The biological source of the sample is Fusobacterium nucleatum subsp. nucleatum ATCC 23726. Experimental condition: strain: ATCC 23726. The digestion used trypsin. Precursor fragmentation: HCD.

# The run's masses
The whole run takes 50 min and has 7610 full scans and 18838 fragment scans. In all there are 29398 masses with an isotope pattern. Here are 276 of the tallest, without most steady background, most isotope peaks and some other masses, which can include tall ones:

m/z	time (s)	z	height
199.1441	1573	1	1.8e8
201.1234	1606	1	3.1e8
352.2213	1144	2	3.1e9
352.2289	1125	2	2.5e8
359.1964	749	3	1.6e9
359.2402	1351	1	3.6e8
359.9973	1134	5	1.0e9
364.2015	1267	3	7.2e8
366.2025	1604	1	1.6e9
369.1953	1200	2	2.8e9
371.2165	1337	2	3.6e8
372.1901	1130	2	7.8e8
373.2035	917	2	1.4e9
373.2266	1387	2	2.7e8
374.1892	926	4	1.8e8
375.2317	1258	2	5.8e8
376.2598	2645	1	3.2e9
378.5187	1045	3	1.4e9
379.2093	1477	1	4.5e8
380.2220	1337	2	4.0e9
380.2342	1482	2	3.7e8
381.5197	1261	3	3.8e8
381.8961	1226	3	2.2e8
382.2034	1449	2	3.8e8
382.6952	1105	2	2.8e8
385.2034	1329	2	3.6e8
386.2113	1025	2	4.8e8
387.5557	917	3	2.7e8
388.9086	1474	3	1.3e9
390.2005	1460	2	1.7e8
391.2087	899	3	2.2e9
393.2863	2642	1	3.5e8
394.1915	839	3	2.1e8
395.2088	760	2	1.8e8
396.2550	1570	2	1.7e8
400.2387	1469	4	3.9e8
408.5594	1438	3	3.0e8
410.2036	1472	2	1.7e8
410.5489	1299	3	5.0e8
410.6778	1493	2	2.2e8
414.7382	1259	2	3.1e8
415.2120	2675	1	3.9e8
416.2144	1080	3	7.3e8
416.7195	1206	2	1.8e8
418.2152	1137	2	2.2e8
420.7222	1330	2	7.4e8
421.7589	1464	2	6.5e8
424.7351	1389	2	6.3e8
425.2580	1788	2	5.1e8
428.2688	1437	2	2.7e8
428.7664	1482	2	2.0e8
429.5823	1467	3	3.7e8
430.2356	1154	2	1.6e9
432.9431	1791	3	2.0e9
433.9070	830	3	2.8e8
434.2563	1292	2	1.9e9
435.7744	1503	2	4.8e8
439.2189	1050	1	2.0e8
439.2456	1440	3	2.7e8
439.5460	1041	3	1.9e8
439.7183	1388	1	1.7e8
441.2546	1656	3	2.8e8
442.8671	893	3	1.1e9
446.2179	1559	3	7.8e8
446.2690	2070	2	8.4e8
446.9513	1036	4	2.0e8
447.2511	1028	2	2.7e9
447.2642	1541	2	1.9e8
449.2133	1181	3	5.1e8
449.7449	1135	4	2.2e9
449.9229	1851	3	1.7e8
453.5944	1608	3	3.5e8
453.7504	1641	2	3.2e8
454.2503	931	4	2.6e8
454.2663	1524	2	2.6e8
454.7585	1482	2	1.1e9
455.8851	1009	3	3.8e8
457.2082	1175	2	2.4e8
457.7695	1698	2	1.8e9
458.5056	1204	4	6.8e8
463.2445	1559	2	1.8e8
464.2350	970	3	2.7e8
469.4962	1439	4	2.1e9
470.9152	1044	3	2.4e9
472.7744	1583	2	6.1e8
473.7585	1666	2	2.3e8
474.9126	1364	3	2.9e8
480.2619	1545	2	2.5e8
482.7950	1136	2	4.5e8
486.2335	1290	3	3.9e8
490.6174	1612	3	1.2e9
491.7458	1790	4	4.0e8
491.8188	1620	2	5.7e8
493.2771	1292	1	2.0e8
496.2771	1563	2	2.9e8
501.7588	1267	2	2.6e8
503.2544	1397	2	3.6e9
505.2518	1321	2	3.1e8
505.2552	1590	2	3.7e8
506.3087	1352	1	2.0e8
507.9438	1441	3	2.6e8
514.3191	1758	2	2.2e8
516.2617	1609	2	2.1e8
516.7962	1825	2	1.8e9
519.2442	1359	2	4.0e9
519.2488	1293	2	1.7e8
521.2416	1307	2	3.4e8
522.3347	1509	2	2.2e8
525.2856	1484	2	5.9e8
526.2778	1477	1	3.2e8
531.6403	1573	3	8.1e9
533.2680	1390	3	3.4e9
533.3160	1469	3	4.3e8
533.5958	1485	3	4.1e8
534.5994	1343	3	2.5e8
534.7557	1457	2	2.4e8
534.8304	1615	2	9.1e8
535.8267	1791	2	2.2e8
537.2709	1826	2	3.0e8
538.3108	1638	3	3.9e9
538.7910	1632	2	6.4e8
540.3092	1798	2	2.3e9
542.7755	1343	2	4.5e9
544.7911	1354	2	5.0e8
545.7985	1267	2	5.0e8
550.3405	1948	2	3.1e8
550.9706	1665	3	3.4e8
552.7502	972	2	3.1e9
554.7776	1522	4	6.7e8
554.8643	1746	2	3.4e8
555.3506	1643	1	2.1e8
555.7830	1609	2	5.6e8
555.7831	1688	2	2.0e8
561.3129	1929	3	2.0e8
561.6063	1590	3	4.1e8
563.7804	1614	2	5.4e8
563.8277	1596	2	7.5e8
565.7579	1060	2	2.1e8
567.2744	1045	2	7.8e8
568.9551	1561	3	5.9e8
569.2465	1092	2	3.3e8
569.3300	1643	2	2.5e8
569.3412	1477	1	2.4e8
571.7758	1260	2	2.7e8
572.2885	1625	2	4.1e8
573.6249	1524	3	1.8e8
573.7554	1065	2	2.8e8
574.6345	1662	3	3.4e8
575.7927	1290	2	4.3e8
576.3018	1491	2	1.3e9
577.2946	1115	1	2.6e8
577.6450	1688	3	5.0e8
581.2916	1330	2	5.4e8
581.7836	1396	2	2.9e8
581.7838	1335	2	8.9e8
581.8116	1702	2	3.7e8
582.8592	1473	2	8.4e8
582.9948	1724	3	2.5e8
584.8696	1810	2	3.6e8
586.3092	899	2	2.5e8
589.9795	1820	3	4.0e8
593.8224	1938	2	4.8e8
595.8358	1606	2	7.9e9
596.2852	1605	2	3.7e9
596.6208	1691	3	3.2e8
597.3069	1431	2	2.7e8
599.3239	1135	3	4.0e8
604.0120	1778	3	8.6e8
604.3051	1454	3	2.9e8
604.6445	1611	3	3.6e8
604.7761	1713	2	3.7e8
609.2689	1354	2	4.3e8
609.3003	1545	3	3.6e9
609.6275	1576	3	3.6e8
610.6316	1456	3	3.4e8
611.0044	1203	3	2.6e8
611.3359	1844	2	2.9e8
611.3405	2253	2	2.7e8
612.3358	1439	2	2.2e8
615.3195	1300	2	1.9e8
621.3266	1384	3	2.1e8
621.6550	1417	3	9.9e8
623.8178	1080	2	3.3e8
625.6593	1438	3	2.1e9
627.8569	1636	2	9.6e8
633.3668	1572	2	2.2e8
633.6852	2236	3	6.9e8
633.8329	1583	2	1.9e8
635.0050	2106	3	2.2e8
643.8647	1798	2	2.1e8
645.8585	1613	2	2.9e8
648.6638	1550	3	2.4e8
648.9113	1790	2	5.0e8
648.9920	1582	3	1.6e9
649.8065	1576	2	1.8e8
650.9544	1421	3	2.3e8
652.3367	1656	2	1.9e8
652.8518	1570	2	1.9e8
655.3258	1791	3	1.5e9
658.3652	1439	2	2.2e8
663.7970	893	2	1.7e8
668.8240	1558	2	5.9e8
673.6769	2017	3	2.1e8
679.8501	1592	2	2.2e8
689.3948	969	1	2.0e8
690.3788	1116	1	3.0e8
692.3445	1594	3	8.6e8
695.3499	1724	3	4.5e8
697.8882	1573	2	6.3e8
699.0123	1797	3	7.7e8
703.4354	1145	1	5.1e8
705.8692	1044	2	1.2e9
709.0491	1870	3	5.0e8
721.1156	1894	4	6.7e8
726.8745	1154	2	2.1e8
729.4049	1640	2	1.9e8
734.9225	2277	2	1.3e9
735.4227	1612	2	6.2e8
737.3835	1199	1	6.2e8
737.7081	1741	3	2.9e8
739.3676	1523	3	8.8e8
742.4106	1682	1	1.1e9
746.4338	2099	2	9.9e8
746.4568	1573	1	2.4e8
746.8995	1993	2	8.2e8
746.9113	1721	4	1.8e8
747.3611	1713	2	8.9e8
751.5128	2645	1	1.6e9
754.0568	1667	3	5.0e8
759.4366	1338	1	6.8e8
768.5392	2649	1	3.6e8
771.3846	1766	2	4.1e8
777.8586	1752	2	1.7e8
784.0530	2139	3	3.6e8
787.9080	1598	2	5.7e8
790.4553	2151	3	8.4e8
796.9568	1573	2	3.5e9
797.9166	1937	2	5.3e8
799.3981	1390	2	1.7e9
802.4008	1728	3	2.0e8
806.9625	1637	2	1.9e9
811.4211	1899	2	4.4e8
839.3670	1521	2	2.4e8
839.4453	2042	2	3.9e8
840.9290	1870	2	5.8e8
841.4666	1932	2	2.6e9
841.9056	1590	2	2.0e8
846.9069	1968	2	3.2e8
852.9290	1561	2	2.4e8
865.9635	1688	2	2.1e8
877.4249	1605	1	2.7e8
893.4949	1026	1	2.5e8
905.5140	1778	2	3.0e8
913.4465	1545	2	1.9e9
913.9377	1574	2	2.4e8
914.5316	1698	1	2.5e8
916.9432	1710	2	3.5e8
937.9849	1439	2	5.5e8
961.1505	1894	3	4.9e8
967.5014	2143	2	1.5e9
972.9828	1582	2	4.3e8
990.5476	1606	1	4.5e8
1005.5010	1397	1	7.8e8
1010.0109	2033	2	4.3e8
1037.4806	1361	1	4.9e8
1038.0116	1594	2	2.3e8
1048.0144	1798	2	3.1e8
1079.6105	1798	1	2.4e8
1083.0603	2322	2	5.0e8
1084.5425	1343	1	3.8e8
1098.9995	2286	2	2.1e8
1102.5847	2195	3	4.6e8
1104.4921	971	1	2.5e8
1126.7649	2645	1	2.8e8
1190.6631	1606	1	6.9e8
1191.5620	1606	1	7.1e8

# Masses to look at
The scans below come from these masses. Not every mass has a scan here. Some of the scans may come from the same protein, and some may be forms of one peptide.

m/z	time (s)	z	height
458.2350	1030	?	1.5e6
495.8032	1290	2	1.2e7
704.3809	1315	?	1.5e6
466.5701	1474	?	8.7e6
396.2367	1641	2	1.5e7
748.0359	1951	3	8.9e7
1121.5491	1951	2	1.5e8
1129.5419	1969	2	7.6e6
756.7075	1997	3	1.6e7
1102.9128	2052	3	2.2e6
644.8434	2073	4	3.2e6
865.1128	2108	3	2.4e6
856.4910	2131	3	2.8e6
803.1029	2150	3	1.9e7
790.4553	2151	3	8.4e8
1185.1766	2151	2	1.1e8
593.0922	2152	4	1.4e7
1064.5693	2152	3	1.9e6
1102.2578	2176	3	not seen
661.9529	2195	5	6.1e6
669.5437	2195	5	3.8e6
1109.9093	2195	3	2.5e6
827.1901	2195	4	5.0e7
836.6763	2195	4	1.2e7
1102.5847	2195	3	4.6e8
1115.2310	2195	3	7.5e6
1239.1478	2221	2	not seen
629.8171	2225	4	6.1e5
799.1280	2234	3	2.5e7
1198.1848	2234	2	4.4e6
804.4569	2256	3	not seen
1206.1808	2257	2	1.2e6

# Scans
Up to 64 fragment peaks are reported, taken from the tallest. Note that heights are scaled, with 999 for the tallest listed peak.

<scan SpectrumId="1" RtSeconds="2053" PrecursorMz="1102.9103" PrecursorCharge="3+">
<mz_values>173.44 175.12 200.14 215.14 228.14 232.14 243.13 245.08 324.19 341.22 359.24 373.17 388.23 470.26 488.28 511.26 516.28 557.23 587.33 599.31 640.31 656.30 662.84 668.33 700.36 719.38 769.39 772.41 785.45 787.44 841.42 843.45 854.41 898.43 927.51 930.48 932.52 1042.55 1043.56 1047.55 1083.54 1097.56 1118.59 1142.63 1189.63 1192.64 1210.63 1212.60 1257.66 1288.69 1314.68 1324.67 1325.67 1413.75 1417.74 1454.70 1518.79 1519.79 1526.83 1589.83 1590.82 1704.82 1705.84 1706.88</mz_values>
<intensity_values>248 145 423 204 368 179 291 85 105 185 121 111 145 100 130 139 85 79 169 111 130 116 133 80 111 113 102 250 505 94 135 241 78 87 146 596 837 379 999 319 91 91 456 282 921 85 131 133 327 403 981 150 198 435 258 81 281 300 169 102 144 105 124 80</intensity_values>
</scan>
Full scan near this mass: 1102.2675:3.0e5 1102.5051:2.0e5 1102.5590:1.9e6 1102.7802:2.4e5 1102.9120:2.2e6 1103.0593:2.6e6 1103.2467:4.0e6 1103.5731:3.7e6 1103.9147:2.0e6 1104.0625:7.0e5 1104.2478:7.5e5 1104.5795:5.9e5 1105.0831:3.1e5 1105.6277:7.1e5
Possible peptides:
- NILEETKVDPANIDEVIVGN[Deamidated]VLSAGQAQGVGR, probability 99%
Source protein: Acetyl-CoA C-acetyltransferase (atoB, D5RE94)
Peak labels: 175.12 -> y1; 200.14 -> a2; 215.14 -> int LE-28; 228.14 -> b2; 232.14 -> y2; 243.13 -> int LE; 245.08 -> int DE; 324.19 -> b3-17; 341.22 -> b3; 388.23 -> y4; 470.26 -> b4; 511.26 -> int PANID; 516.28 -> y5; 587.33 -> y6; 599.31 -> b5; 662.84 -> b12^2; 700.36 -> b6; 719.38 -> b13^2; 772.41 -> y8; 841.42 -> b15^2; 843.45 -> y9; 927.51 -> b8; 930.48 -> y10; 1042.55 -> b9; 1043.56 -> y11; 1142.63 -> y12; 1192.64 -> b11-18; 1210.63 -> b11; 1257.66 -> y13; 1314.68 -> y14; 1324.67 -> b12; 1325.67 -> b12 13C; 1413.75 -> y15; 1526.83 -> y16

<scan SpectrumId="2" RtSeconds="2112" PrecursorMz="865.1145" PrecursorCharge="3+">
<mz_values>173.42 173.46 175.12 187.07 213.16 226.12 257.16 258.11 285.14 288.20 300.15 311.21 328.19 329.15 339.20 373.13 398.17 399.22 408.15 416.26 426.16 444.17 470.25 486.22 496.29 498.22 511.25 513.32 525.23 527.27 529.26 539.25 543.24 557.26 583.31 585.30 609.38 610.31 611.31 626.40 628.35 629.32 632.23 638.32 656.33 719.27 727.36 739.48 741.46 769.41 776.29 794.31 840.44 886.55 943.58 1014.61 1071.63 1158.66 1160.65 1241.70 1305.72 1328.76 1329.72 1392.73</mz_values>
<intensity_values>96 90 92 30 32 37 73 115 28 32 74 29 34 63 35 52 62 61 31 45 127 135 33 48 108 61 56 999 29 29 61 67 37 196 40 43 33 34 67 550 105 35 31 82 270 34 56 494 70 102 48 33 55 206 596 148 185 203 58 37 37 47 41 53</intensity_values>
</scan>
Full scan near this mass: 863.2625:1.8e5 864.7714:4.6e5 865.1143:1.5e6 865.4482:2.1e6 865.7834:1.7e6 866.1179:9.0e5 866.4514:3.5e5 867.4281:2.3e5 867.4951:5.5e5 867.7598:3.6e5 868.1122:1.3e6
Possible peptides:
- AGEADLVIAGGTESMSGAGFILPGTIR at M+3, probability 90%
Source protein: a variant or close relative of Acetyl-CoA C-acetyltransferase (atoB, D5RE94)
Peak labels: 175.12 -> y1; 258.11 -> b3; 288.20 -> y2; 329.15 -> b4; 426.16 -> b5-18; 444.17 -> b5; 529.26 -> a6; 539.25 -> b6-18; 557.26 -> b6; 638.32 -> b7-18; 656.33 -> b7; 769.41 -> b8; 840.44 -> b9

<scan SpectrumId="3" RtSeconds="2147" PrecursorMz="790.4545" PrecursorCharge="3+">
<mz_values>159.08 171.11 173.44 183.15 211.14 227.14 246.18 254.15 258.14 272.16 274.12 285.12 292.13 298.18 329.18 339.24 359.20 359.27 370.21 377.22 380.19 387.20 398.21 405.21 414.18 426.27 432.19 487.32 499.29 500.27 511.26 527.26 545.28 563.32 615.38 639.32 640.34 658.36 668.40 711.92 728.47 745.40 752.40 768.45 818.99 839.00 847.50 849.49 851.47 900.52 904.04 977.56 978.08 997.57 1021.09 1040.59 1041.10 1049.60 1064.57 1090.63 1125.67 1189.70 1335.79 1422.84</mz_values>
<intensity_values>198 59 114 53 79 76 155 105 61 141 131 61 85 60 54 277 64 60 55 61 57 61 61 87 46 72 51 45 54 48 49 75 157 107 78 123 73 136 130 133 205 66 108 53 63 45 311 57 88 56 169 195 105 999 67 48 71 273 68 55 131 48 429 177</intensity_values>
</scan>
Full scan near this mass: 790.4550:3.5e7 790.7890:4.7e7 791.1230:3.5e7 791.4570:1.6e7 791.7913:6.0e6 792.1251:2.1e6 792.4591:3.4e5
Possible peptides:
- SAIGSFLGTLSPLKPGDLGAQIVK, probability 99%
Source protein: Acetyl-CoA C-acetyltransferase (atoB, D5RE94)
Peak labels: 159.08 -> b2; 171.11 -> int IG; 183.15 -> int PL-28; 211.14 -> int PL; 246.18 -> y2; 254.15 -> b3-18; 258.14 -> int IGS; 272.16 -> b3; 274.12 -> int GSF-18; 292.13 -> int GSF; 298.18 -> int LSP; 329.18 -> b4; 339.24 -> int PLK; 359.27 -> y3; 370.21 -> int LGAQ; 398.21 -> b5-18; 405.21 -> int IGSF; 426.27 -> int SPLK; 487.32 -> y4; 499.29 -> y10^2; 545.28 -> b6-18; 615.38 -> y6; 658.36 -> b7-18; 668.40 -> y13^2; 711.92 -> y14^2; 728.47 -> y7; 818.99 -> y16^2; 847.50 -> y17^2; 900.52 -> y9; 904.04 -> y18^2; 997.57 -> y10; 1021.09 -> y20^2; 1040.59 -> y21-18^2; 1049.60 -> y21^2; 1125.67 -> y11; 1335.79 -> y13; 1422.84 -> y14

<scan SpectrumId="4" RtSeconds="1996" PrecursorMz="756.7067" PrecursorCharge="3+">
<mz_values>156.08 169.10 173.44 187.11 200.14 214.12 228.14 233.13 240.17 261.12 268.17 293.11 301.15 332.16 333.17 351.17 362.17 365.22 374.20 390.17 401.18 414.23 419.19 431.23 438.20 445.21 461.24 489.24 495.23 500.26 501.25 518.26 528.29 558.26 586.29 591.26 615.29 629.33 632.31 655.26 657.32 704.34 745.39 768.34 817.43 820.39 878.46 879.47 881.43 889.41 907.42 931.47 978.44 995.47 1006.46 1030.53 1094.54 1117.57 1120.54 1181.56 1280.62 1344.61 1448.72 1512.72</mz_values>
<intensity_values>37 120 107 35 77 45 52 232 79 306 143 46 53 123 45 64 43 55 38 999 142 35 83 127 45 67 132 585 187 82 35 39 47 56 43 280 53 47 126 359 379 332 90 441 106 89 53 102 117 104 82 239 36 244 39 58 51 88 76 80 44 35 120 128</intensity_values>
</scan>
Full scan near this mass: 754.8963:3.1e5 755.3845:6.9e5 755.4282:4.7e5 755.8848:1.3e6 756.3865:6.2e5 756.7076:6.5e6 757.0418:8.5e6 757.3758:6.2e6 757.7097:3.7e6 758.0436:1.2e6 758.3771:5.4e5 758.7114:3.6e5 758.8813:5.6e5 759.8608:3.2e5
Possible peptides:
- [Delta:H(2)C(2)]-AGIPYEVPAYSVNIIC[Carbamidomethyl]GSGM[Oxidation]K, probability 90%
Source protein: Acetyl-CoA C-acetyltransferase (atoB, D5RE94)
Peak labels: 240.17 -> a3; 268.17 -> b3; 301.15 -> int SVN; 332.16 -> int PAY; 351.17 -> y3; 365.22 -> b4; 390.17 -> int PYE; 414.23 -> int SVNI; 419.19 -> int PAYS; 431.23 -> y5-64; 438.20 -> y4; 489.24 -> y9-18^2; 495.23 -> y5; 501.25 -> int NIIC[Carbamidomethyl]; 518.26 -> int PAYSV; 528.29 -> b5; 586.29 -> int PYEVP; 591.26 -> y6-64; 632.31 -> int PAYSVN; 655.26 -> y6; 657.32 -> b6; 704.34 -> y7-64; 768.34 -> y7; 817.43 -> y8-64; 881.43 -> y8; 931.47 -> y9-64; 978.44 -> y9-17; 995.47 -> y9; 1030.53 -> y10-64; 1094.54 -> y10; 1117.57 -> y11-64; 1181.56 -> y11; 1448.72 -> y14-64; 1512.72 -> y14

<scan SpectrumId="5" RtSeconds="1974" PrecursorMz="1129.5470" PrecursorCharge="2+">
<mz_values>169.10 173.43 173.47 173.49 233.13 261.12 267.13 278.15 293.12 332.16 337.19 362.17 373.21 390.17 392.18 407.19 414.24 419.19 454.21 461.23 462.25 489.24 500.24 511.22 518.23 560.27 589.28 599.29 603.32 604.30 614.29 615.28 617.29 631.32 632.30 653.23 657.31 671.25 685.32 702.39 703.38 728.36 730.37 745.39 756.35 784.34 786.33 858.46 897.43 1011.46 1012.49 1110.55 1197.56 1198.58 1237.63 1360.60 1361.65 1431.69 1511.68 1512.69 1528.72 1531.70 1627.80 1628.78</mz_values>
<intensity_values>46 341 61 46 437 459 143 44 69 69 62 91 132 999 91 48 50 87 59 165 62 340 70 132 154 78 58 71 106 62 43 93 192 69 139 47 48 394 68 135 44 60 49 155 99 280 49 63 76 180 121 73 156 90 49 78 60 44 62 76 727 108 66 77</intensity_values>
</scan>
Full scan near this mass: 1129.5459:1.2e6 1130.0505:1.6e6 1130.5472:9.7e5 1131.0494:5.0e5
Possible peptides:
- AGIPYEVPAYSVNIIC[Carbamidomethyl]GSGM[Dioxidation]K, probability 80%
Source protein: Acetyl-CoA C-acetyltransferase (atoB, D5RE94), if the peptide is right
Peak labels: 293.12 -> y2-17; 332.16 -> int PAY; 390.17 -> int PYE; 392.18 -> int YEV; 414.24 -> int SVNI; 419.19 -> int PAYS; 454.21 -> y4; 489.24 -> int PYEV; 511.22 -> y5; 599.29 -> y11^2; 603.32 -> a6; 631.32 -> b6; 653.23 -> y6-18; 671.25 -> y6; 702.39 -> a7; 730.37 -> b7; 756.35 -> y14-17^2; 784.34 -> y7; 897.43 -> y8; 1011.46 -> y9; 1110.55 -> y10; 1197.56 -> y11; 1360.60 -> y12; 1361.65 -> b13; 1431.69 -> y13; 1511.68 -> y14-17; 1512.69 -> y14-17 13C; 1528.72 -> y14; 1627.80 -> y15

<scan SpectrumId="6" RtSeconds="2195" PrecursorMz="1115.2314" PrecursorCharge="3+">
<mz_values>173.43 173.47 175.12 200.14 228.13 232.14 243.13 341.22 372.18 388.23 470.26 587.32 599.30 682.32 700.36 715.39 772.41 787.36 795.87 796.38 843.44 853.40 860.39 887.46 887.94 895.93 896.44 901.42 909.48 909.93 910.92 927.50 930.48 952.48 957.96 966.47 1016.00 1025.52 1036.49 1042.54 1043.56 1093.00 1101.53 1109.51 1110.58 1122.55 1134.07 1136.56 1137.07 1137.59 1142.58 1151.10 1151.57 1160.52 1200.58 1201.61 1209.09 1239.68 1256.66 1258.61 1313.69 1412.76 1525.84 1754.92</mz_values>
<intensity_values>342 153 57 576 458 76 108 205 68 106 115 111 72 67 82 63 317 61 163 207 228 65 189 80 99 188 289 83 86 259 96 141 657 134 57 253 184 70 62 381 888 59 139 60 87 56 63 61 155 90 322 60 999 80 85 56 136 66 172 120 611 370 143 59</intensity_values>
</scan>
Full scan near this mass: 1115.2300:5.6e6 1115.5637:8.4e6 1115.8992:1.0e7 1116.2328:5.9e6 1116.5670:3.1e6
Against scan 1, the neutral mass is about 36.96 Da heavier. Recurring here: scan 1's y1, y2, y4, y6, y8, y9, y10 and y11.
Possible peptides:
- NILEETKVDPANIDEVIVGNVLSAGQAQGVGR + a calcium ion in place of two protons (+37.947 Da) (site open), probability 90%
Source protein: Acetyl-CoA C-acetyltransferase (atoB, D5RE94)
Peak labels: 175.12 -> y1; 200.14 -> a2; 228.13 -> b2; 232.14 -> y2; 243.13 -> int LE; 341.22 -> b3; 388.23 -> y4; 470.26 -> b4; 587.32 -> y6; 599.30 -> b5; 700.36 -> b6; 715.39 -> y7; 772.41 -> y8; 787.36 -> b14-17^2; 795.87 -> b14^2; 796.38 -> b14^2 13C; 843.44 -> y9; 860.39 -> b15^2; 901.42 -> b16-17^2; 909.93 -> b16^2; 927.50 -> b8; 930.48 -> y10; 957.96 -> b17-17^2; 966.47 -> b17^2; 1016.00 -> b18^2; 1025.52 -> b9-17; 1042.54 -> b9; 1043.56 -> y11; 1101.53 -> b20^2; 1122.55 -> b10-17; 1142.58 -> y23-18^2; 1151.57 -> y23^2; 1200.58 -> y24-17^2; 1209.09 -> y24^2; 1256.66 -> y13; 1258.61 -> y25^2; 1313.69 -> y14; 1412.76 -> y15; 1525.84 -> y16

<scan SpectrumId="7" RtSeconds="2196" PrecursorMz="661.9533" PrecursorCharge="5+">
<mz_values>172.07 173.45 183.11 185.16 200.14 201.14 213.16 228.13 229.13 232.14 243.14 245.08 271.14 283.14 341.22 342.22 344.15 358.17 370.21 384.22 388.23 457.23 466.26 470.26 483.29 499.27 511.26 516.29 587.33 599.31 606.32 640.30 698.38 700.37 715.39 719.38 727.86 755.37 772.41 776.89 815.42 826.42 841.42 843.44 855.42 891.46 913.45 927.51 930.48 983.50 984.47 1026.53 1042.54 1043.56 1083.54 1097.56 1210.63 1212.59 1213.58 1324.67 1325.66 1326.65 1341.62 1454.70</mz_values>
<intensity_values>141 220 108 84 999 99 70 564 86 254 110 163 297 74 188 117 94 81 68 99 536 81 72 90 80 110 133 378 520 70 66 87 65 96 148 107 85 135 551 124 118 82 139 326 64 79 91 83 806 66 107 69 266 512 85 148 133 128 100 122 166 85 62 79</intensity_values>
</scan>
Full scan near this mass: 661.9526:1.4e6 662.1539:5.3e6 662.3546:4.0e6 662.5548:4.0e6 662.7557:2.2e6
Compared with scan 1, the neutral mass is about 0.98 Da lighter. Shared peaks include scan 1's y2, y4, y5, y6, y8, y9, y10 and y11.
Possible peptides:
- NILEETKVDPANIDEVIVGNVLSAGQAQGVGR, probability 99%
Source protein: Acetyl-CoA C-acetyltransferase (atoB, D5RE94)
Peak labels: 172.07 -> int GN; 185.16 -> int VI-28; 200.14 -> a2; 213.16 -> int VI; 228.13 -> b2; 232.14 -> y2; 245.08 -> int DE; 271.14 -> int VGN; 283.14 -> int PAN; 341.22 -> b3; 370.21 -> int VGNV; 384.22 -> int IVGN; 388.23 -> y4; 457.23 -> y10-17^2; 470.26 -> b4; 499.27 -> y5-17; 516.29 -> y5; 587.33 -> y6; 599.31 -> b5; 698.38 -> y15-17^2; 715.39 -> y7; 719.38 -> b13^2; 772.41 -> y8; 776.89 -> b14^2; 826.42 -> y9-17; 841.42 -> b15^2; 843.44 -> y9; 913.45 -> y10-17; 927.51 -> b8; 930.48 -> y10; 1026.53 -> y11-17; 1042.54 -> b9; 1043.56 -> y11; 1210.63 -> b11; 1324.67 -> b12; 1325.66 -> b12 13C

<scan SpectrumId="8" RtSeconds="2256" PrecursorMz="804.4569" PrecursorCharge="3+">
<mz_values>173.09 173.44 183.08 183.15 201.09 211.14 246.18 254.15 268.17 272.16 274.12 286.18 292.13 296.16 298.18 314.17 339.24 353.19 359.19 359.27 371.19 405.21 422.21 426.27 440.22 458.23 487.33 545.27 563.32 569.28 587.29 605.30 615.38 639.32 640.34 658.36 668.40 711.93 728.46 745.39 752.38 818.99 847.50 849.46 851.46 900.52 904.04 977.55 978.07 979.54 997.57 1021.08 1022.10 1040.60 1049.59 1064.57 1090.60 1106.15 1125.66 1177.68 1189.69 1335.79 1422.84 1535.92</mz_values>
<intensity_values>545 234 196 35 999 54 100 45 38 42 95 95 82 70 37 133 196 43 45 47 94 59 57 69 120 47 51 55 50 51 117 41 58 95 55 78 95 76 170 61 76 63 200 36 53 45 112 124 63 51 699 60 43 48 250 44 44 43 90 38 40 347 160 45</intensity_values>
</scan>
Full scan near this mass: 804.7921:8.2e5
Against scan 3, the neutral mass is about 42.01 Da heavier. The peaks in common include scan 3's y13^2, y14, y14^2, y16^2, y17^2, y18^2, y20^2 and y21^2. Moved by the same mass: that scan's b2 to 201.09, b3 to 314.17, b4 to 371.19.
Possible peptides:
- [Acetyl]-SAIGSFLGTLSPLKPGDLGAQIVK, probability 90%
Source protein: Acetyl-CoA C-acetyltransferase (atoB, D5RE94)
Peak labels: 173.09 -> a2; 183.08 -> b2-18; 183.15 -> int PL-28; 201.09 -> b2; 211.14 -> int PL; 246.18 -> y2; 254.15 -> int LGT-18; 272.16 -> int LGT; 274.12 -> int GSF-18; 286.18 -> a3; 292.13 -> int GSF; 296.16 -> b3-18; 298.18 -> int LSP; 314.17 -> b3; 339.24 -> int PLK; 353.19 -> b4-18; 359.19 -> int GTLS; 359.27 -> y3; 371.19 -> b4; 405.21 -> int IGSF; 426.27 -> int SPLK; 440.22 -> b5-18; 458.23 -> b5; 487.33 -> y4; 587.29 -> b6-18; 605.30 -> b6; 615.38 -> y6; 668.40 -> y13^2; 711.93 -> y14^2; 728.46 -> y7; 818.99 -> y16^2; 847.50 -> y17^2; 900.52 -> y9; 904.04 -> y18^2; 997.57 -> y10; 1021.08 -> y20^2; 1040.60 -> y21-18^2; 1049.59 -> y21^2; 1106.15 -> y22^2; 1125.66 -> y11; 1335.79 -> y13; 1422.84 -> y14; 1535.92 -> y15

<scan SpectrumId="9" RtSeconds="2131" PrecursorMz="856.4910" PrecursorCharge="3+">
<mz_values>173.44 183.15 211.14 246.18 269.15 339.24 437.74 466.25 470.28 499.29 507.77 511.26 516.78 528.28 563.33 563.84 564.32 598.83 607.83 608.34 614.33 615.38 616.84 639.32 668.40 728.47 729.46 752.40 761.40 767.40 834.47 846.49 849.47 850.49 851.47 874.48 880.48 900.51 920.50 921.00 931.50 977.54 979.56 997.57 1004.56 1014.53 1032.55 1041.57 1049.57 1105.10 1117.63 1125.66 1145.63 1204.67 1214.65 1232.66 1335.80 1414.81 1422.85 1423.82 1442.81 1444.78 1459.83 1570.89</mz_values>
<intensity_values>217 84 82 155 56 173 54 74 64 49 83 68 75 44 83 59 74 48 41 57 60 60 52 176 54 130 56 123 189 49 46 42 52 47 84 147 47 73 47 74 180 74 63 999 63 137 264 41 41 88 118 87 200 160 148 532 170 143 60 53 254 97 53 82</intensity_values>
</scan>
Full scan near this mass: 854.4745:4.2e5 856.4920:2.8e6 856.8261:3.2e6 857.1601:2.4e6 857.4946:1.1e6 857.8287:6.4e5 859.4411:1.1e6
Possible peptides:
- [Acetyl]-RSAIGSFLGTLSPLKPGDLGAQIVK, probability 30%
Source protein: Acetyl-CoA C-acetyltransferase (atoB, D5RE94), if the peptide is right
Peak labels: 183.15 -> int PL-28; 211.14 -> int PL; 246.18 -> y2; 339.24 -> int PLK; 437.74 -> b8^2; 466.25 -> b9^2; 470.28 -> b4; 499.29 -> y10^2; 507.77 -> b10-18^2; 516.78 -> b10^2; 563.33 -> y11^2; 564.32 -> b11-18^2; 607.83 -> b12-18^2; 608.34 -> b12-18^2 13C; 614.33 -> b6; 615.38 -> y6; 616.84 -> b12^2; 668.40 -> y13^2; 728.47 -> y7; 761.40 -> b7; 834.47 -> b16^2; 846.49 -> a8; 850.49 -> precursor-18^3; 874.48 -> b8; 900.51 -> y9; 920.50 -> b18^2; 921.00 -> b18^2 13C; 931.50 -> b9; 979.56 -> y10-18; 997.57 -> y10; 1004.56 -> a10; 1014.53 -> b10-18; 1032.55 -> b10; 1105.10 -> b22^2; 1125.66 -> y11; 1145.63 -> b11; 1204.67 -> a12; 1214.65 -> b12-18; 1232.66 -> b12; 1335.80 -> y13; 1414.81 -> a14; 1422.85 -> y14; 1442.81 -> b14; 1570.89 -> b15

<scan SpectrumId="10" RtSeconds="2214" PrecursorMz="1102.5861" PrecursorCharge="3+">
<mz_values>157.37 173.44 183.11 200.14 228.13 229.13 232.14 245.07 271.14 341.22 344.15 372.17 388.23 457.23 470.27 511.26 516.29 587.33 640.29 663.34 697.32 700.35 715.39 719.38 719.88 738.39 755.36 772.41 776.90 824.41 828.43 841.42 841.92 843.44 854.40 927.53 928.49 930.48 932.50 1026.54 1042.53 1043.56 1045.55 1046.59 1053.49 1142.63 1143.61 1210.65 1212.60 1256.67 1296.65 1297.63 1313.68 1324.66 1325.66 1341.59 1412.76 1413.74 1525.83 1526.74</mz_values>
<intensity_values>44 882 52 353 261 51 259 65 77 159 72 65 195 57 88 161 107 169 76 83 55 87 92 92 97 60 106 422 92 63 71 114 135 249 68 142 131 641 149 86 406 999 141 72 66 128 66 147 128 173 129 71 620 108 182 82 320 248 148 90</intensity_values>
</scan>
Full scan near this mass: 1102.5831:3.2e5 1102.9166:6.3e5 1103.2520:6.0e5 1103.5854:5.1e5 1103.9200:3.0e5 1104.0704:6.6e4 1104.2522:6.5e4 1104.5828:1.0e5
Same neutral mass as scan 7, in a different charge state and at about the same time. Shared peaks include scan 7's y4, y5, y6, y7, y8, y9, y10 and y11.
Possible peptides:
- NILEETKVDPANIDEVIVGNVLSAGQAQGVGR, probability 99%
Source protein: Acetyl-CoA C-acetyltransferase (atoB, D5RE94)
Peak labels: 200.14 -> a2; 228.13 -> b2; 232.14 -> y2; 245.07 -> int DE; 341.22 -> b3; 372.17 -> int LEE; 388.23 -> y4; 457.23 -> y10-17^2; 470.27 -> b4; 516.29 -> y5; 587.33 -> y6; 640.29 -> int PANIDE; 700.35 -> b6; 715.39 -> y7; 719.38 -> b13^2; 719.88 -> b13^2 13C; 772.41 -> y8; 776.90 -> b14^2; 828.43 -> b7; 841.42 -> b15^2; 841.92 -> b15^2 13C; 843.44 -> y9; 927.53 -> b8; 930.48 -> y10; 1026.54 -> y11-17; 1042.53 -> b9; 1043.56 -> y11; 1142.63 -> y12; 1210.65 -> b11; 1256.67 -> y13; 1296.65 -> y14-17; 1313.68 -> y14; 1324.66 -> b12; 1412.76 -> y15; 1525.83 -> y16

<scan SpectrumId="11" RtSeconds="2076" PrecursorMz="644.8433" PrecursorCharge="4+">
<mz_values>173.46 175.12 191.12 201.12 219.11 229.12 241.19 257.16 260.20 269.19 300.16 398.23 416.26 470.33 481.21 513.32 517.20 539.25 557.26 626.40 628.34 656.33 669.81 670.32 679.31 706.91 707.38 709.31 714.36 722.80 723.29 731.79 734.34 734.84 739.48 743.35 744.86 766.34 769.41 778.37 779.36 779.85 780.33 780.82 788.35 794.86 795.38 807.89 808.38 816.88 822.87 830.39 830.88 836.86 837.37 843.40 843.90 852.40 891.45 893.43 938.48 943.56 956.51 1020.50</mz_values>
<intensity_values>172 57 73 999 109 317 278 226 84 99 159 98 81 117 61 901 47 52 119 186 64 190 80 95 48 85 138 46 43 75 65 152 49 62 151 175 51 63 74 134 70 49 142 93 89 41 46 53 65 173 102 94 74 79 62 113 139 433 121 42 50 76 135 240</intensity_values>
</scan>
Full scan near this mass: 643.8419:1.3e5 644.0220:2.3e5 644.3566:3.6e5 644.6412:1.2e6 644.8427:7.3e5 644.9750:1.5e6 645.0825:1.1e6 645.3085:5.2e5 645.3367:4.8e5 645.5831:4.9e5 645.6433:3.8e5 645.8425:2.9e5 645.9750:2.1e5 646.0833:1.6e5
Possible peptides:
- AGEAN[Deamidated]LVIAGGTESM[Oxidation]SGAGFILPGAIR, probability 85%
Source protein: a variant or close relative of Acetyl-CoA C-acetyltransferase (atoB, D5RE94)
Peak labels: 175.12 -> y1; 257.16 -> y5^2; 300.16 -> int AN[Deamidated]L; 416.26 -> y4; 513.32 -> y5; 539.25 -> b6-18; 557.26 -> b6; 626.40 -> y6; 656.33 -> b7; 739.48 -> y7; 769.41 -> b8; 943.56 -> y9

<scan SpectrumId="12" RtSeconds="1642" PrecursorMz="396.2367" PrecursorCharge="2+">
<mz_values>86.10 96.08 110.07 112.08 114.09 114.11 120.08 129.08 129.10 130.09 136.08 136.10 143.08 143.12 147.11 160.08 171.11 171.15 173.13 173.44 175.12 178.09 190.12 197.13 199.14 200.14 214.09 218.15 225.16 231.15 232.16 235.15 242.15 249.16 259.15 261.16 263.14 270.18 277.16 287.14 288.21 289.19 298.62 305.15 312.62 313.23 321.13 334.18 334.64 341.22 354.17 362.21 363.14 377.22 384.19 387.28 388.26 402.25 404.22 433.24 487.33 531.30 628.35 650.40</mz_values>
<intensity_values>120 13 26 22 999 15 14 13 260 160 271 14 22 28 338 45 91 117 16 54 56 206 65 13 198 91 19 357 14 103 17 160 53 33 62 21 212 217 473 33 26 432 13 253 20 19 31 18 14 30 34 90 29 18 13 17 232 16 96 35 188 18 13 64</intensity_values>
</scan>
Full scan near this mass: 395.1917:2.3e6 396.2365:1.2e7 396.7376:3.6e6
Possible peptides:
- [Acetyl]-VYVVAAK, probability 90%
Source protein: Acetyl-CoA C-acetyltransferase (atoB, D5RE94)
Peak labels: 114.09 -> a1; 129.10 -> y1-18; 130.09 -> y1-17; 136.08 -> immonium Y; 143.08 -> int AA; 143.12 -> int VA-28; 147.11 -> y1; 171.11 -> int VA; 171.15 -> int VV-28; 199.14 -> int VV; 200.14 -> y2-18; 218.15 -> y2; 235.15 -> int YV-28; 242.15 -> int VAA; 263.14 -> int YV; 270.18 -> int VVA; 277.16 -> a2; 287.14 -> b2-18; 289.19 -> y3; 305.15 -> b2; 341.22 -> int VVAA; 362.21 -> int YVV; 388.26 -> y4; 404.22 -> b3; 433.24 -> int YVVA; 487.33 -> y5; 650.40 -> y6

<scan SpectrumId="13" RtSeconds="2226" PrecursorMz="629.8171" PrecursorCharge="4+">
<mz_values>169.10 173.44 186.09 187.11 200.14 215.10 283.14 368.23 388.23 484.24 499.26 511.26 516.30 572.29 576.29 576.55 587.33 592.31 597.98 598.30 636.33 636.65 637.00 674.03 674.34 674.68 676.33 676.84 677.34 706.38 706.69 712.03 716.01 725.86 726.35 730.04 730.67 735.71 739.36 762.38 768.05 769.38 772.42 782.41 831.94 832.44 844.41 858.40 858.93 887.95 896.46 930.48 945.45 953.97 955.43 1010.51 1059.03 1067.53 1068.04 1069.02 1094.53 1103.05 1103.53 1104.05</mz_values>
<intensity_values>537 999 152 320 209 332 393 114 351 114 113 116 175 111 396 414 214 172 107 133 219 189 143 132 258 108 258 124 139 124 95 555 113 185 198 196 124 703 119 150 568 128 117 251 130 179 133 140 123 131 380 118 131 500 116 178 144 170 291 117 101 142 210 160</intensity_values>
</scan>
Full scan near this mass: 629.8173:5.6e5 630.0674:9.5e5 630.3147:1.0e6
Possible peptides: no confident match

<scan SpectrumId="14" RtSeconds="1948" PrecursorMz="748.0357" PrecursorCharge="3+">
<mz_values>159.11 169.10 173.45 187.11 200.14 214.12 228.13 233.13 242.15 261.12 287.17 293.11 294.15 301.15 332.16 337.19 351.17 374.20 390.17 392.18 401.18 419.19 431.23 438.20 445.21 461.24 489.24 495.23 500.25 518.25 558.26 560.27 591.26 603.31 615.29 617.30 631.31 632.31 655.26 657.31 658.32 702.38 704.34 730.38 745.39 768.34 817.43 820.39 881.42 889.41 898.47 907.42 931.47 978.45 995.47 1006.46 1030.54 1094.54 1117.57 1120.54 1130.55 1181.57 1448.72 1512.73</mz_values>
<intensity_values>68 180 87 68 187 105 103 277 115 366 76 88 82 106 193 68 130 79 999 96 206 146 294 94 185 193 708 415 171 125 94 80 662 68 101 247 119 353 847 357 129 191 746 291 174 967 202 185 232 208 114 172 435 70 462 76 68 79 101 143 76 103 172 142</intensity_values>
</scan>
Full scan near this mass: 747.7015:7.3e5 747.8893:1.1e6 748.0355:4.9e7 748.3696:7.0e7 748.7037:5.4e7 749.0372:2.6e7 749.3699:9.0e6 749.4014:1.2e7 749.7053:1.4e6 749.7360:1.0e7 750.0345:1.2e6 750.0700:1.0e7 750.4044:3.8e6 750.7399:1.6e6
Relative to scan 4, this peptide measures about 26.01 Da lighter. Shared peaks include scan 4's y5, y6, y7, y8, y9, y10, y11 and y14. Moved by the same mass: that scan's b3 to 242.15, b6 to 631.31.
Possible peptides:
- AGIPYEVPAYSVNIIC[Carbamidomethyl]GSGM[Oxidation]K, probability 99%
Source protein: Acetyl-CoA C-acetyltransferase (atoB, D5RE94)
Peak labels: 242.15 -> b3; 287.17 -> y3-64; 294.15 -> y2; 301.15 -> int SVN; 332.16 -> int PAY; 351.17 -> y3; 390.17 -> int PYE; 392.18 -> int YEV; 419.19 -> int PAYS; 431.23 -> y5-64; 438.20 -> y4; 489.24 -> y9-18^2; 495.23 -> y5; 591.26 -> y6-64; 631.31 -> b6; 632.31 -> int PAYSVN; 655.26 -> y6; 702.38 -> a7; 704.34 -> y7-64; 730.38 -> b7; 768.34 -> y7; 817.43 -> y8-64; 881.42 -> y8; 898.47 -> b9; 931.47 -> y9-64; 995.47 -> y9; 1030.54 -> y10-64; 1094.54 -> y10; 1117.57 -> y11-64; 1130.55 -> b11-18; 1181.57 -> y11; 1448.72 -> y14-64; 1512.73 -> y14

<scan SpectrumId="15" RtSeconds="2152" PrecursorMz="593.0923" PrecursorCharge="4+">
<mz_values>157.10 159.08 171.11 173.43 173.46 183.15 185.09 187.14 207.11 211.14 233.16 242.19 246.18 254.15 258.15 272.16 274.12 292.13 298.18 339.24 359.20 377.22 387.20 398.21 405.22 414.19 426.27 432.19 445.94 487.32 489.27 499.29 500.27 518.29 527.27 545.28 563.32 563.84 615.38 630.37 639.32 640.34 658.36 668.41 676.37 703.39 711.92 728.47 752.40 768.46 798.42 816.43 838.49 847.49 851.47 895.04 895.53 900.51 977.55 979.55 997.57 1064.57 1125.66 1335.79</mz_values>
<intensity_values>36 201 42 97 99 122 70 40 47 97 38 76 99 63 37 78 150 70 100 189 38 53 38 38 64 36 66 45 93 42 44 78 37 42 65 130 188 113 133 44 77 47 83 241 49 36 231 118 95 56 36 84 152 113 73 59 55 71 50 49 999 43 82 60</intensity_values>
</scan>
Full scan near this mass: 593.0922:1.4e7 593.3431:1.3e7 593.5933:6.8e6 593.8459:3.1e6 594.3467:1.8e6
Same neutral mass as scan 3, at another charge and at about the same time. Shared peaks include that scan's y9, y10, y10^2, y11, y13, y13^2, y14^2 and y17^2.
Possible peptides:
- SAIGSFLGTLSPLKPGDLGAQIVK, probability 99%
Source protein: Acetyl-CoA C-acetyltransferase (atoB, D5RE94)
Peak labels: 157.10 -> int SP-28; 159.08 -> b2; 171.11 -> int IG; 183.15 -> int PL-28; 185.09 -> int SP; 211.14 -> int PL; 242.19 -> int LK; 246.18 -> y2; 254.15 -> b3-18; 258.15 -> int IGS; 272.16 -> b3; 274.12 -> int GSF-18; 292.13 -> int GSF; 298.18 -> int LSP; 339.24 -> int PLK; 398.21 -> b5-18; 405.22 -> int IGSF; 426.27 -> int SPLK; 445.94 -> y13^3; 487.32 -> y4; 499.29 -> y10^2; 545.28 -> b6-18; 615.38 -> y6; 658.36 -> b7-18; 668.41 -> y13^2; 676.37 -> b7; 711.92 -> y14^2; 728.47 -> y7; 768.46 -> y15^2; 816.43 -> b9-18; 838.49 -> y17-18^2; 847.49 -> y17^2; 895.04 -> y18-18^2; 895.53 -> y18-17^2; 900.51 -> y9; 979.55 -> y10-18; 997.57 -> y10; 1125.66 -> y11; 1335.79 -> y13

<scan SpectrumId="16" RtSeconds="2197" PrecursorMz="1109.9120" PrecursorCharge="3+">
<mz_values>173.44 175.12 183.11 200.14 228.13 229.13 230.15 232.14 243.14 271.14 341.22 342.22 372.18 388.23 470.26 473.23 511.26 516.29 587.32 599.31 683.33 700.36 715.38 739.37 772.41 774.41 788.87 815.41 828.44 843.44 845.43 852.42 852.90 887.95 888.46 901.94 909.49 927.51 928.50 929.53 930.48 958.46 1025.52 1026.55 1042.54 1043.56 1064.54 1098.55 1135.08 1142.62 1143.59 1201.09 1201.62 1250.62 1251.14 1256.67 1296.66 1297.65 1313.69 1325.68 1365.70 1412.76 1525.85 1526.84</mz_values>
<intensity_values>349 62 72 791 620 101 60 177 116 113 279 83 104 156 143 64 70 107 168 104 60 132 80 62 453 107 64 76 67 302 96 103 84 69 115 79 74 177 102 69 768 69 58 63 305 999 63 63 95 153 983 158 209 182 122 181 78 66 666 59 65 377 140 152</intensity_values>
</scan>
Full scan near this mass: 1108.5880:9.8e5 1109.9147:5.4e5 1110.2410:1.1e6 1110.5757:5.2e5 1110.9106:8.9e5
Relative to scan 10, this peptide measures about 21.98 Da heavier. Shared peaks include that scan's y9, y10, y11, y12, y13, y14, y15 and y16. Shifted by that mass, divided by the ion's charge: that scan's b15^2 to 852.42.
Possible peptides:
- NILEETKVDPANIDEVIVGNVLSAGQAQGVGR with a sodium ion in place of a proton (+21.982 Da) (unlocalised), probability 90%
Source protein: Acetyl-CoA C-acetyltransferase (atoB, D5RE94)
Peak labels: 175.12 -> y1; 200.14 -> a2; 228.13 -> b2; 230.15 -> int TK; 232.14 -> y2; 243.14 -> int LE; 271.14 -> int VGN; 341.22 -> b3; 388.23 -> y4; 470.26 -> b4; 473.23 -> int LEET; 516.29 -> y5; 587.32 -> y6; 599.31 -> b5; 683.33 -> b6-17; 700.36 -> b6; 715.38 -> y7; 772.41 -> y8; 828.44 -> b7; 843.44 -> y9; 852.42 -> b15^2; 901.94 -> b16^2; 909.49 -> b8-18; 927.51 -> b8; 930.48 -> y10; 1025.52 -> b9-17; 1026.55 -> y11-17; 1042.54 -> b9; 1043.56 -> y11; 1135.08 -> y23-17^2; 1142.62 -> y12; 1143.59 -> y23^2; 1201.09 -> y24^2; 1250.62 -> y25^2; 1256.67 -> y13; 1296.66 -> y14-17; 1313.69 -> y14; 1412.76 -> y15; 1525.85 -> y16

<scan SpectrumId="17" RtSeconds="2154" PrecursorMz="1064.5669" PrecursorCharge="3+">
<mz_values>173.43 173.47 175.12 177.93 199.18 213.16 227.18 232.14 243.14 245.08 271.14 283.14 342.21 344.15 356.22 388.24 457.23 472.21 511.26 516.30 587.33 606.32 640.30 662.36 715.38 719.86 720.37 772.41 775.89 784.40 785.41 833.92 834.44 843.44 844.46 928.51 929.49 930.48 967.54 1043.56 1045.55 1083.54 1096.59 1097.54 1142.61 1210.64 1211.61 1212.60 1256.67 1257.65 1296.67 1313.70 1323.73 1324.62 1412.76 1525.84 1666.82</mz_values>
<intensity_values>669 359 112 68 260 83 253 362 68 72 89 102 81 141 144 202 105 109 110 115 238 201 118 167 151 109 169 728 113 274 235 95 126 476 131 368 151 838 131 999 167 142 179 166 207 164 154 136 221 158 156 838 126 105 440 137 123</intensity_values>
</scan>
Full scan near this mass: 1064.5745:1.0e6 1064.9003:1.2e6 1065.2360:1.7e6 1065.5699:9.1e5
Compared with scan 7, this peptide measures about 114.05 Da lighter. Recurring here: scan 7's y4, y5, y6, y7, y8, y9, y10 and y11. Moved by the same mass, divided by the ion's charge: that scan's b11 to 1096.59 (b10 here), b12 to 1210.64 (b11 here), b13^2 to 662.36 (b12^2 here), b15^2 to 784.40 (b14^2 here).
Possible peptides:
- ILEETKVDPANIDEVIVGNVLSAGQAQGVGR, probability 99%
Source protein: Acetyl-CoA C-acetyltransferase (atoB, D5RE94)
Peak labels: 175.12 -> y1; 199.18 -> a2; 213.16 -> int VI; 227.18 -> b2; 232.14 -> y2; 243.14 -> int LE; 283.14 -> int PAN; 344.15 -> int DEV; 356.22 -> b3; 388.24 -> y4; 457.23 -> y10-17^2; 516.30 -> y5; 587.33 -> y6; 662.36 -> b12^2; 715.38 -> y7; 772.41 -> y8; 775.89 -> b14-17^2; 784.40 -> b14^2; 833.92 -> b15^2; 843.44 -> y9; 928.51 -> b8; 930.48 -> y10; 1043.56 -> y11; 1096.59 -> b10; 1142.61 -> y12; 1210.64 -> b11; 1256.67 -> y13; 1296.67 -> y14-17; 1313.70 -> y14; 1323.73 -> b12; 1412.76 -> y15; 1525.84 -> y16; 1666.82 -> b15

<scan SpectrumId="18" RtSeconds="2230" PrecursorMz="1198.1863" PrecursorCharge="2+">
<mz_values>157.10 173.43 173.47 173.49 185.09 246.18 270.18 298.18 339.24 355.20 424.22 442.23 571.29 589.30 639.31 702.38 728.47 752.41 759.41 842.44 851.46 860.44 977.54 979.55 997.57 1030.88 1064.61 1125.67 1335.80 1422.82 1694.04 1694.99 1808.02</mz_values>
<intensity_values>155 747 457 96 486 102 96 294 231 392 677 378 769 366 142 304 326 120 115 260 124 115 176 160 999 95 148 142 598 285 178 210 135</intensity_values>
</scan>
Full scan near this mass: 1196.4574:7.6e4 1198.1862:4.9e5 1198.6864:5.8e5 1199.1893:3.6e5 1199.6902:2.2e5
Against scan 3, this peptide measures about 26.02 Da heavier. Recurring here: scan 3's y2, y7, y10, y11, y13 and y14. Shifted by that mass: scan 3's b2 to 185.09, b3 to 298.18, b4 to 355.20.
Possible peptides:
- [Delta:H(2)C(2)]-SAIGSFLGTLSPLKPGDLGAQIVK, probability 90%
Source protein: Acetyl-CoA C-acetyltransferase (atoB, D5RE94)
Peak labels: 157.10 -> a2; 185.09 -> b2; 246.18 -> y2; 270.18 -> a3; 298.18 -> b3; 339.24 -> int PLK; 355.20 -> b4; 424.22 -> b5-18; 442.23 -> b5; 571.29 -> b6-18; 589.30 -> b6; 702.38 -> b7; 728.47 -> y7; 759.41 -> b8; 842.44 -> b9-18; 860.44 -> b9; 979.55 -> y10-18; 997.57 -> y10; 1125.67 -> y11; 1335.80 -> y13; 1422.82 -> y14

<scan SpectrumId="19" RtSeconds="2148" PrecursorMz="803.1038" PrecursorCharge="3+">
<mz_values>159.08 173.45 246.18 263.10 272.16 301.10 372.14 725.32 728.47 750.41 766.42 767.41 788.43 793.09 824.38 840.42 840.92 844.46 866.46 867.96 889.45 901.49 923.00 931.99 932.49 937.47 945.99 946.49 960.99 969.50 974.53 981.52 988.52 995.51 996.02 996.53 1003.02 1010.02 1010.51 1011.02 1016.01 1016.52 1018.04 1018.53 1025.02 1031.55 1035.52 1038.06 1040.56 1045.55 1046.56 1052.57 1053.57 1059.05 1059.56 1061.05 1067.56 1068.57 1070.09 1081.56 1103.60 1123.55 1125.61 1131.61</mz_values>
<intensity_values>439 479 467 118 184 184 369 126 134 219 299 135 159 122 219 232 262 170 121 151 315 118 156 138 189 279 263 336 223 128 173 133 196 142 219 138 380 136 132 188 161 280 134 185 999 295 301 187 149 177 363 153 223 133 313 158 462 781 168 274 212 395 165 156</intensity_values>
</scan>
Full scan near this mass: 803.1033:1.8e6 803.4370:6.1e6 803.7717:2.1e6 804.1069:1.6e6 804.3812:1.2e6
Possible peptides:
- SAIGSFLGTLSPLKPGDLGAQIVK plus a calcium ion in place of two protons (+37.947 Da), site not determined, probability 40%
Source protein: Acetyl-CoA C-acetyltransferase (atoB, D5RE94), if the peptide is right
Peak labels: 159.08 -> b2; 246.18 -> y2; 272.16 -> b3; 728.47 -> y7; 750.41 -> y22^3; 840.42 -> b17^2; 840.92 -> b17^2 13C; 866.46 -> y17^2; 923.00 -> y18^2; 960.99 -> b20^2; 996.53 -> y19^2; 1016.01 -> b21-18^2; 1016.52 -> b21-17^2; 1025.02 -> b21^2; 1031.55 -> y20-17^2; 1035.52 -> y10; 1059.56 -> y21-18^2; 1068.57 -> y21^2; 1081.56 -> b22^2; 1131.61 -> b12

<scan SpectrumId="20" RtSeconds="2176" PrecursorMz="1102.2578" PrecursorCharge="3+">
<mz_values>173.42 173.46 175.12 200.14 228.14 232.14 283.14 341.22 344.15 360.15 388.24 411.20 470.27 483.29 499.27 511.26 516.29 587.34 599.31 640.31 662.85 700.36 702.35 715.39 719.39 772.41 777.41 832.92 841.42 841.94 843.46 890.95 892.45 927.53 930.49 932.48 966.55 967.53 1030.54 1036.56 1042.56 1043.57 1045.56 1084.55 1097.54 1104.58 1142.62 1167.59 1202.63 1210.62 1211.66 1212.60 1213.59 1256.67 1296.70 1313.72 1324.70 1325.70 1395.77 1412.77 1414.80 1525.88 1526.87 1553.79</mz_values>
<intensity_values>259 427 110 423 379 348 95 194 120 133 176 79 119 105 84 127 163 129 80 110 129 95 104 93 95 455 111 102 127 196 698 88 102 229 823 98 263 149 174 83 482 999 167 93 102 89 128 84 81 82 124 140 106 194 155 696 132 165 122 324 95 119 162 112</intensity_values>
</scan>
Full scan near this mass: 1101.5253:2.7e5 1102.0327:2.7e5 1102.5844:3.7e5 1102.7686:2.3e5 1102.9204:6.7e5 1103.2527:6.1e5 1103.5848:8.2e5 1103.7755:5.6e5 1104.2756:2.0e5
Possible peptides:
- NILEETKVNPANIDEVIVGNVLSAGQAQGVGR, probability 99%
Source protein: a variant or close relative of Acetyl-CoA C-acetyltransferase (atoB, D5RE94)
Peak labels: 175.12 -> y1; 200.14 -> a2; 228.14 -> b2; 232.14 -> y2; 283.14 -> int NPA; 341.22 -> b3; 344.15 -> int DEV; 360.15 -> int EET; 388.24 -> y4; 470.27 -> b4; 499.27 -> y5-17; 511.26 -> int PANID; 516.29 -> y5; 587.34 -> y6; 599.31 -> b5; 700.36 -> b6; 715.39 -> y7; 772.41 -> y8; 843.46 -> y9; 927.53 -> b8; 930.49 -> y10; 1043.57 -> y11; 1256.67 -> y13; 1296.70 -> y14-17; 1313.72 -> y14; 1395.77 -> y15-17; 1412.77 -> y15; 1525.88 -> y16; 1526.87 -> y16 13C

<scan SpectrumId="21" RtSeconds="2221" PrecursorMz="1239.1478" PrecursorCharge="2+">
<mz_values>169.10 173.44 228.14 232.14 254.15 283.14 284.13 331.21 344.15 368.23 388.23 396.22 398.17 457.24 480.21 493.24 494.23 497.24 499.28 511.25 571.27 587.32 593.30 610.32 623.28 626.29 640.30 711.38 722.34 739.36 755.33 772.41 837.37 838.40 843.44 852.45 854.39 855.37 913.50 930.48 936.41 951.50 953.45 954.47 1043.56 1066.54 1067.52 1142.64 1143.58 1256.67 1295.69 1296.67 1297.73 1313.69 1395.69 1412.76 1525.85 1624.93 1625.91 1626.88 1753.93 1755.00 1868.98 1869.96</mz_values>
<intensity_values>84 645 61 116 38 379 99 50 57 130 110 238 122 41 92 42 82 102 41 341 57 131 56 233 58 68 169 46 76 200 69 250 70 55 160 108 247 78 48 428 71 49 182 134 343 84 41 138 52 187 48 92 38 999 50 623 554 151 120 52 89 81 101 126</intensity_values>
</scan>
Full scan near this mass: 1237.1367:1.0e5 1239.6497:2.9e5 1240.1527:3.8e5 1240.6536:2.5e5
Compared with scan 20, this peptide measures about 827.47 Da lighter. Shared peaks include that scan's y8, y9, y10, y11, y13, y14, y15 and y16.
Possible peptides:
- VNPANIDEVIVGNVLSAGQAQGVGR, probability 90%
Source protein: a variant or close relative of Acetyl-CoA C-acetyltransferase (atoB, D5RE94)
Peak labels: 169.10 -> int PA; 228.14 -> int NI; 232.14 -> y2; 283.14 -> int NPA; 331.21 -> y3; 388.23 -> y4; 396.22 -> int PANI; 511.25 -> int PANID; 587.32 -> y6; 772.41 -> y8; 843.44 -> y9; 930.48 -> y10; 1043.56 -> y11; 1142.64 -> y12; 1256.67 -> y13; 1295.69 -> y14-18; 1296.67 -> y14-17; 1313.69 -> y14; 1412.76 -> y15; 1525.85 -> y16; 1624.93 -> y17; 1753.93 -> y18; 1868.98 -> y19

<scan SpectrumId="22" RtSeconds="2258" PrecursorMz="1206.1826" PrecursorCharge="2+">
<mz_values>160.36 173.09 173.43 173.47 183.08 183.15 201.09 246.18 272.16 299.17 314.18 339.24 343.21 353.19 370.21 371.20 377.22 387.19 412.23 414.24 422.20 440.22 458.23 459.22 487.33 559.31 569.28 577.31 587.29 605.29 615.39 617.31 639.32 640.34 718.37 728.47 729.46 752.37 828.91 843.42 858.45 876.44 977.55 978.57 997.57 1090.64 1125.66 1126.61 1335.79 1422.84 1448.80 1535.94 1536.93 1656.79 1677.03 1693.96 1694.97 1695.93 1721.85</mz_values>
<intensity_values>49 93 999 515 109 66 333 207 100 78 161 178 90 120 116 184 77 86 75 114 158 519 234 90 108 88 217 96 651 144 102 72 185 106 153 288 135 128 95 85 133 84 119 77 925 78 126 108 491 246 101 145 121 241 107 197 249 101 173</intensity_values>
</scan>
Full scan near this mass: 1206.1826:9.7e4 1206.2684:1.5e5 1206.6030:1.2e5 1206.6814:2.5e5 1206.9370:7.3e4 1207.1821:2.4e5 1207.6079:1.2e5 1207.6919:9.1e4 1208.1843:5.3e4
Same neutral mass as scan 8, in a different charge state and at about the same time. Recurring here: that scan's y4, y6, y7, y10, y11, y13, y14 and y15.
Possible peptides:
- [Acetyl]-SAIGSFLGTLSPLKPGDLGAQIVK, probability 90%
Source protein: Acetyl-CoA C-acetyltransferase (atoB, D5RE94)
Peak labels: 173.09 -> a2; 183.08 -> b2-18; 201.09 -> b2; 246.18 -> y2; 272.16 -> int LGT; 314.18 -> b3; 339.24 -> int PLK; 353.19 -> b4-18; 370.21 -> int LGAQ; 371.20 -> b4; 440.22 -> b5-18; 458.23 -> b5; 487.33 -> y4; 587.29 -> b6-18; 605.29 -> b6; 615.39 -> y6; 718.37 -> b7; 728.47 -> y7; 858.45 -> b9-18; 876.44 -> b9; 997.57 -> y10; 1125.66 -> y11; 1335.79 -> y13; 1422.84 -> y14; 1535.94 -> y15; 1693.96 -> y17; 1694.97 -> y17 13C

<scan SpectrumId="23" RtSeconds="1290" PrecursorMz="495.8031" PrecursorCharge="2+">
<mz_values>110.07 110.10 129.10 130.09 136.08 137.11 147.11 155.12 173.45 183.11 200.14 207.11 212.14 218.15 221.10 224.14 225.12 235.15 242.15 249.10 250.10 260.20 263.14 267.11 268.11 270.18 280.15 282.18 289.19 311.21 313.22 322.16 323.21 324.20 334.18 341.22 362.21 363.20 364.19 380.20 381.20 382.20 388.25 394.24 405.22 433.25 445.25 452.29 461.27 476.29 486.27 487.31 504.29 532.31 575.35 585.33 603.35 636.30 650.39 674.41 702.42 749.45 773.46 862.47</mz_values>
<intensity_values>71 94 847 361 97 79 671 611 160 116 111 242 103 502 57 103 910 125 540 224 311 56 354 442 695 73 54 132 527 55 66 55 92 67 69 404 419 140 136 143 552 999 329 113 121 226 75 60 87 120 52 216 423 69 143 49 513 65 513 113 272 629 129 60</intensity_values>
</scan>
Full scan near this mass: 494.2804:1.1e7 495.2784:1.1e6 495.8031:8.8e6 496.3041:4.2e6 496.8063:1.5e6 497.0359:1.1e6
Compared with scan 12, the neutral mass is about 199.13 Da heavier. Shared peaks include scan 12's y1, y2, y3, y4 and y6. Shifted by that mass: that scan's b2 to 504.29 (b4 here), b3 to 603.35 (b5 here).
Possible peptides:
- [Delta:H(2)C(2)]-SKVYVVAAK, probability 90%
Source protein: Acetyl-CoA C-acetyltransferase (atoB, D5RE94)
Peak labels: 129.10 -> y1-18; 130.09 -> y1-17; 136.08 -> immonium Y; 147.11 -> y1; 200.14 -> y2-18; 218.15 -> y2; 224.14 -> b2-18; 225.12 -> b2-17; 235.15 -> int VY-28; 242.15 -> b2; 263.14 -> int VY; 270.18 -> int VVA; 289.19 -> y3; 313.22 -> a3; 323.21 -> b3-18; 324.20 -> b3-17; 341.22 -> b3; 362.21 -> int VYV; 388.25 -> y4; 461.27 -> int VYVV; 476.29 -> a4; 486.27 -> b4-18; 504.29 -> b4; 603.35 -> b5; 650.39 -> y6; 702.42 -> b6; 749.45 -> y7; 773.46 -> b7

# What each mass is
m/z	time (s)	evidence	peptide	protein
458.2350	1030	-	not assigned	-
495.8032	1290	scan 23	[Delta:H(2)C(2)]-SKVYVVAAK	atoB
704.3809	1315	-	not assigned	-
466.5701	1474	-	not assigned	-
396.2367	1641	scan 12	[Acetyl]-VYVVAAK	atoB
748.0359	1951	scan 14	AGIPYEVPAYSVNIIC[Carbamidomethyl]GSGM[Oxidation]K	atoB
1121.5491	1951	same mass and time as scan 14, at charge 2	AGIPYEVPAYSVNIIC[Carbamidomethyl]GSGM[Oxidation]K	atoB
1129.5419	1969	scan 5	AGIPYEVPAYSVNIIC[Carbamidomethyl]GSGM[Dioxidation]K (uncertain)	atoB, if the peptide is right
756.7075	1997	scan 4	[Delta:H(2)C(2)]-AGIPYEVPAYSVNIIC[Carbamidomethyl]GSGM[Oxidation]K	atoB
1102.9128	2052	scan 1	NILEETKVDPANIDEVIVGN[Deamidated]VLSAGQAQGVGR	atoB
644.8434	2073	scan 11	AGEAN[Deamidated]LVIAGGTESM[Oxidation]SGAGFILPGAIR	a variant or close relative of atoB
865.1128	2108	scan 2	AGEADLVIAGGTESMSGAGFILPGTIR at M+3	a variant or close relative of atoB
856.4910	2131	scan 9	[Acetyl]-RSAIGSFLGTLSPLKPGDLGAQIVK (only a guess)	atoB, if the peptide is right
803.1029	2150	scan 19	SAIGSFLGTLSPLKPGDLGAQIVK with a calcium ion in place of two protons (+37.947 Da) (unlocalised) (only a guess)	atoB, if the peptide is right
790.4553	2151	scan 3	SAIGSFLGTLSPLKPGDLGAQIVK	atoB
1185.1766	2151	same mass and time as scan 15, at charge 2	SAIGSFLGTLSPLKPGDLGAQIVK	atoB
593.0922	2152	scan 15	SAIGSFLGTLSPLKPGDLGAQIVK	atoB
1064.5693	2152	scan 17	ILEETKVDPANIDEVIVGNVLSAGQAQGVGR	atoB
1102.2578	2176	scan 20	NILEETKVNPANIDEVIVGNVLSAGQAQGVGR	a variant or close relative of atoB
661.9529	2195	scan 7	NILEETKVDPANIDEVIVGNVLSAGQAQGVGR	atoB
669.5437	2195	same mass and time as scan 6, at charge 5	NILEETKVDPANIDEVIVGNVLSAGQAQGVGR + a calcium ion in place of two protons (+37.947 Da) (site open)	atoB
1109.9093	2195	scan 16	NILEETKVDPANIDEVIVGNVLSAGQAQGVGR, carrying a sodium ion in place of a proton (+21.982 Da) at an undetermined site	atoB
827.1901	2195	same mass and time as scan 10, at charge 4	NILEETKVDPANIDEVIVGNVLSAGQAQGVGR	atoB
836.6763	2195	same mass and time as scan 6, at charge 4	NILEETKVDPANIDEVIVGNVLSAGQAQGVGR and a calcium ion in place of two protons (+37.947 Da), position not fixed by the fragments	atoB
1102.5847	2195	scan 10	NILEETKVDPANIDEVIVGNVLSAGQAQGVGR	atoB
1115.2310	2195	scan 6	NILEETKVDPANIDEVIVGNVLSAGQAQGVGR + a calcium ion in place of two protons (+37.947 Da) (site open)	atoB
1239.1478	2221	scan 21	VNPANIDEVIVGNVLSAGQAQGVGR	a variant or close relative of atoB
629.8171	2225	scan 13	not assigned	-
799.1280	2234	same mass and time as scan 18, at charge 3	[Delta:H(2)C(2)]-SAIGSFLGTLSPLKPGDLGAQIVK	atoB
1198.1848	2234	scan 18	[Delta:H(2)C(2)]-SAIGSFLGTLSPLKPGDLGAQIVK	atoB
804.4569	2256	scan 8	[Acetyl]-SAIGSFLGTLSPLKPGDLGAQIVK	atoB
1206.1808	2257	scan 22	[Acetyl]-SAIGSFLGTLSPLKPGDLGAQIVK	atoB

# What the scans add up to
- Scans 1, 2, 3, 4, 6, 7, 8, 10, 11, 12, 14, 15, 16, 17, 18, 20, 21, 22 and 23: 10 peptides of Acetyl-CoA C-acetyltransferase (atoB, D5RE94) or of its close relatives. Scans 5, 9 and 19 may belong here too.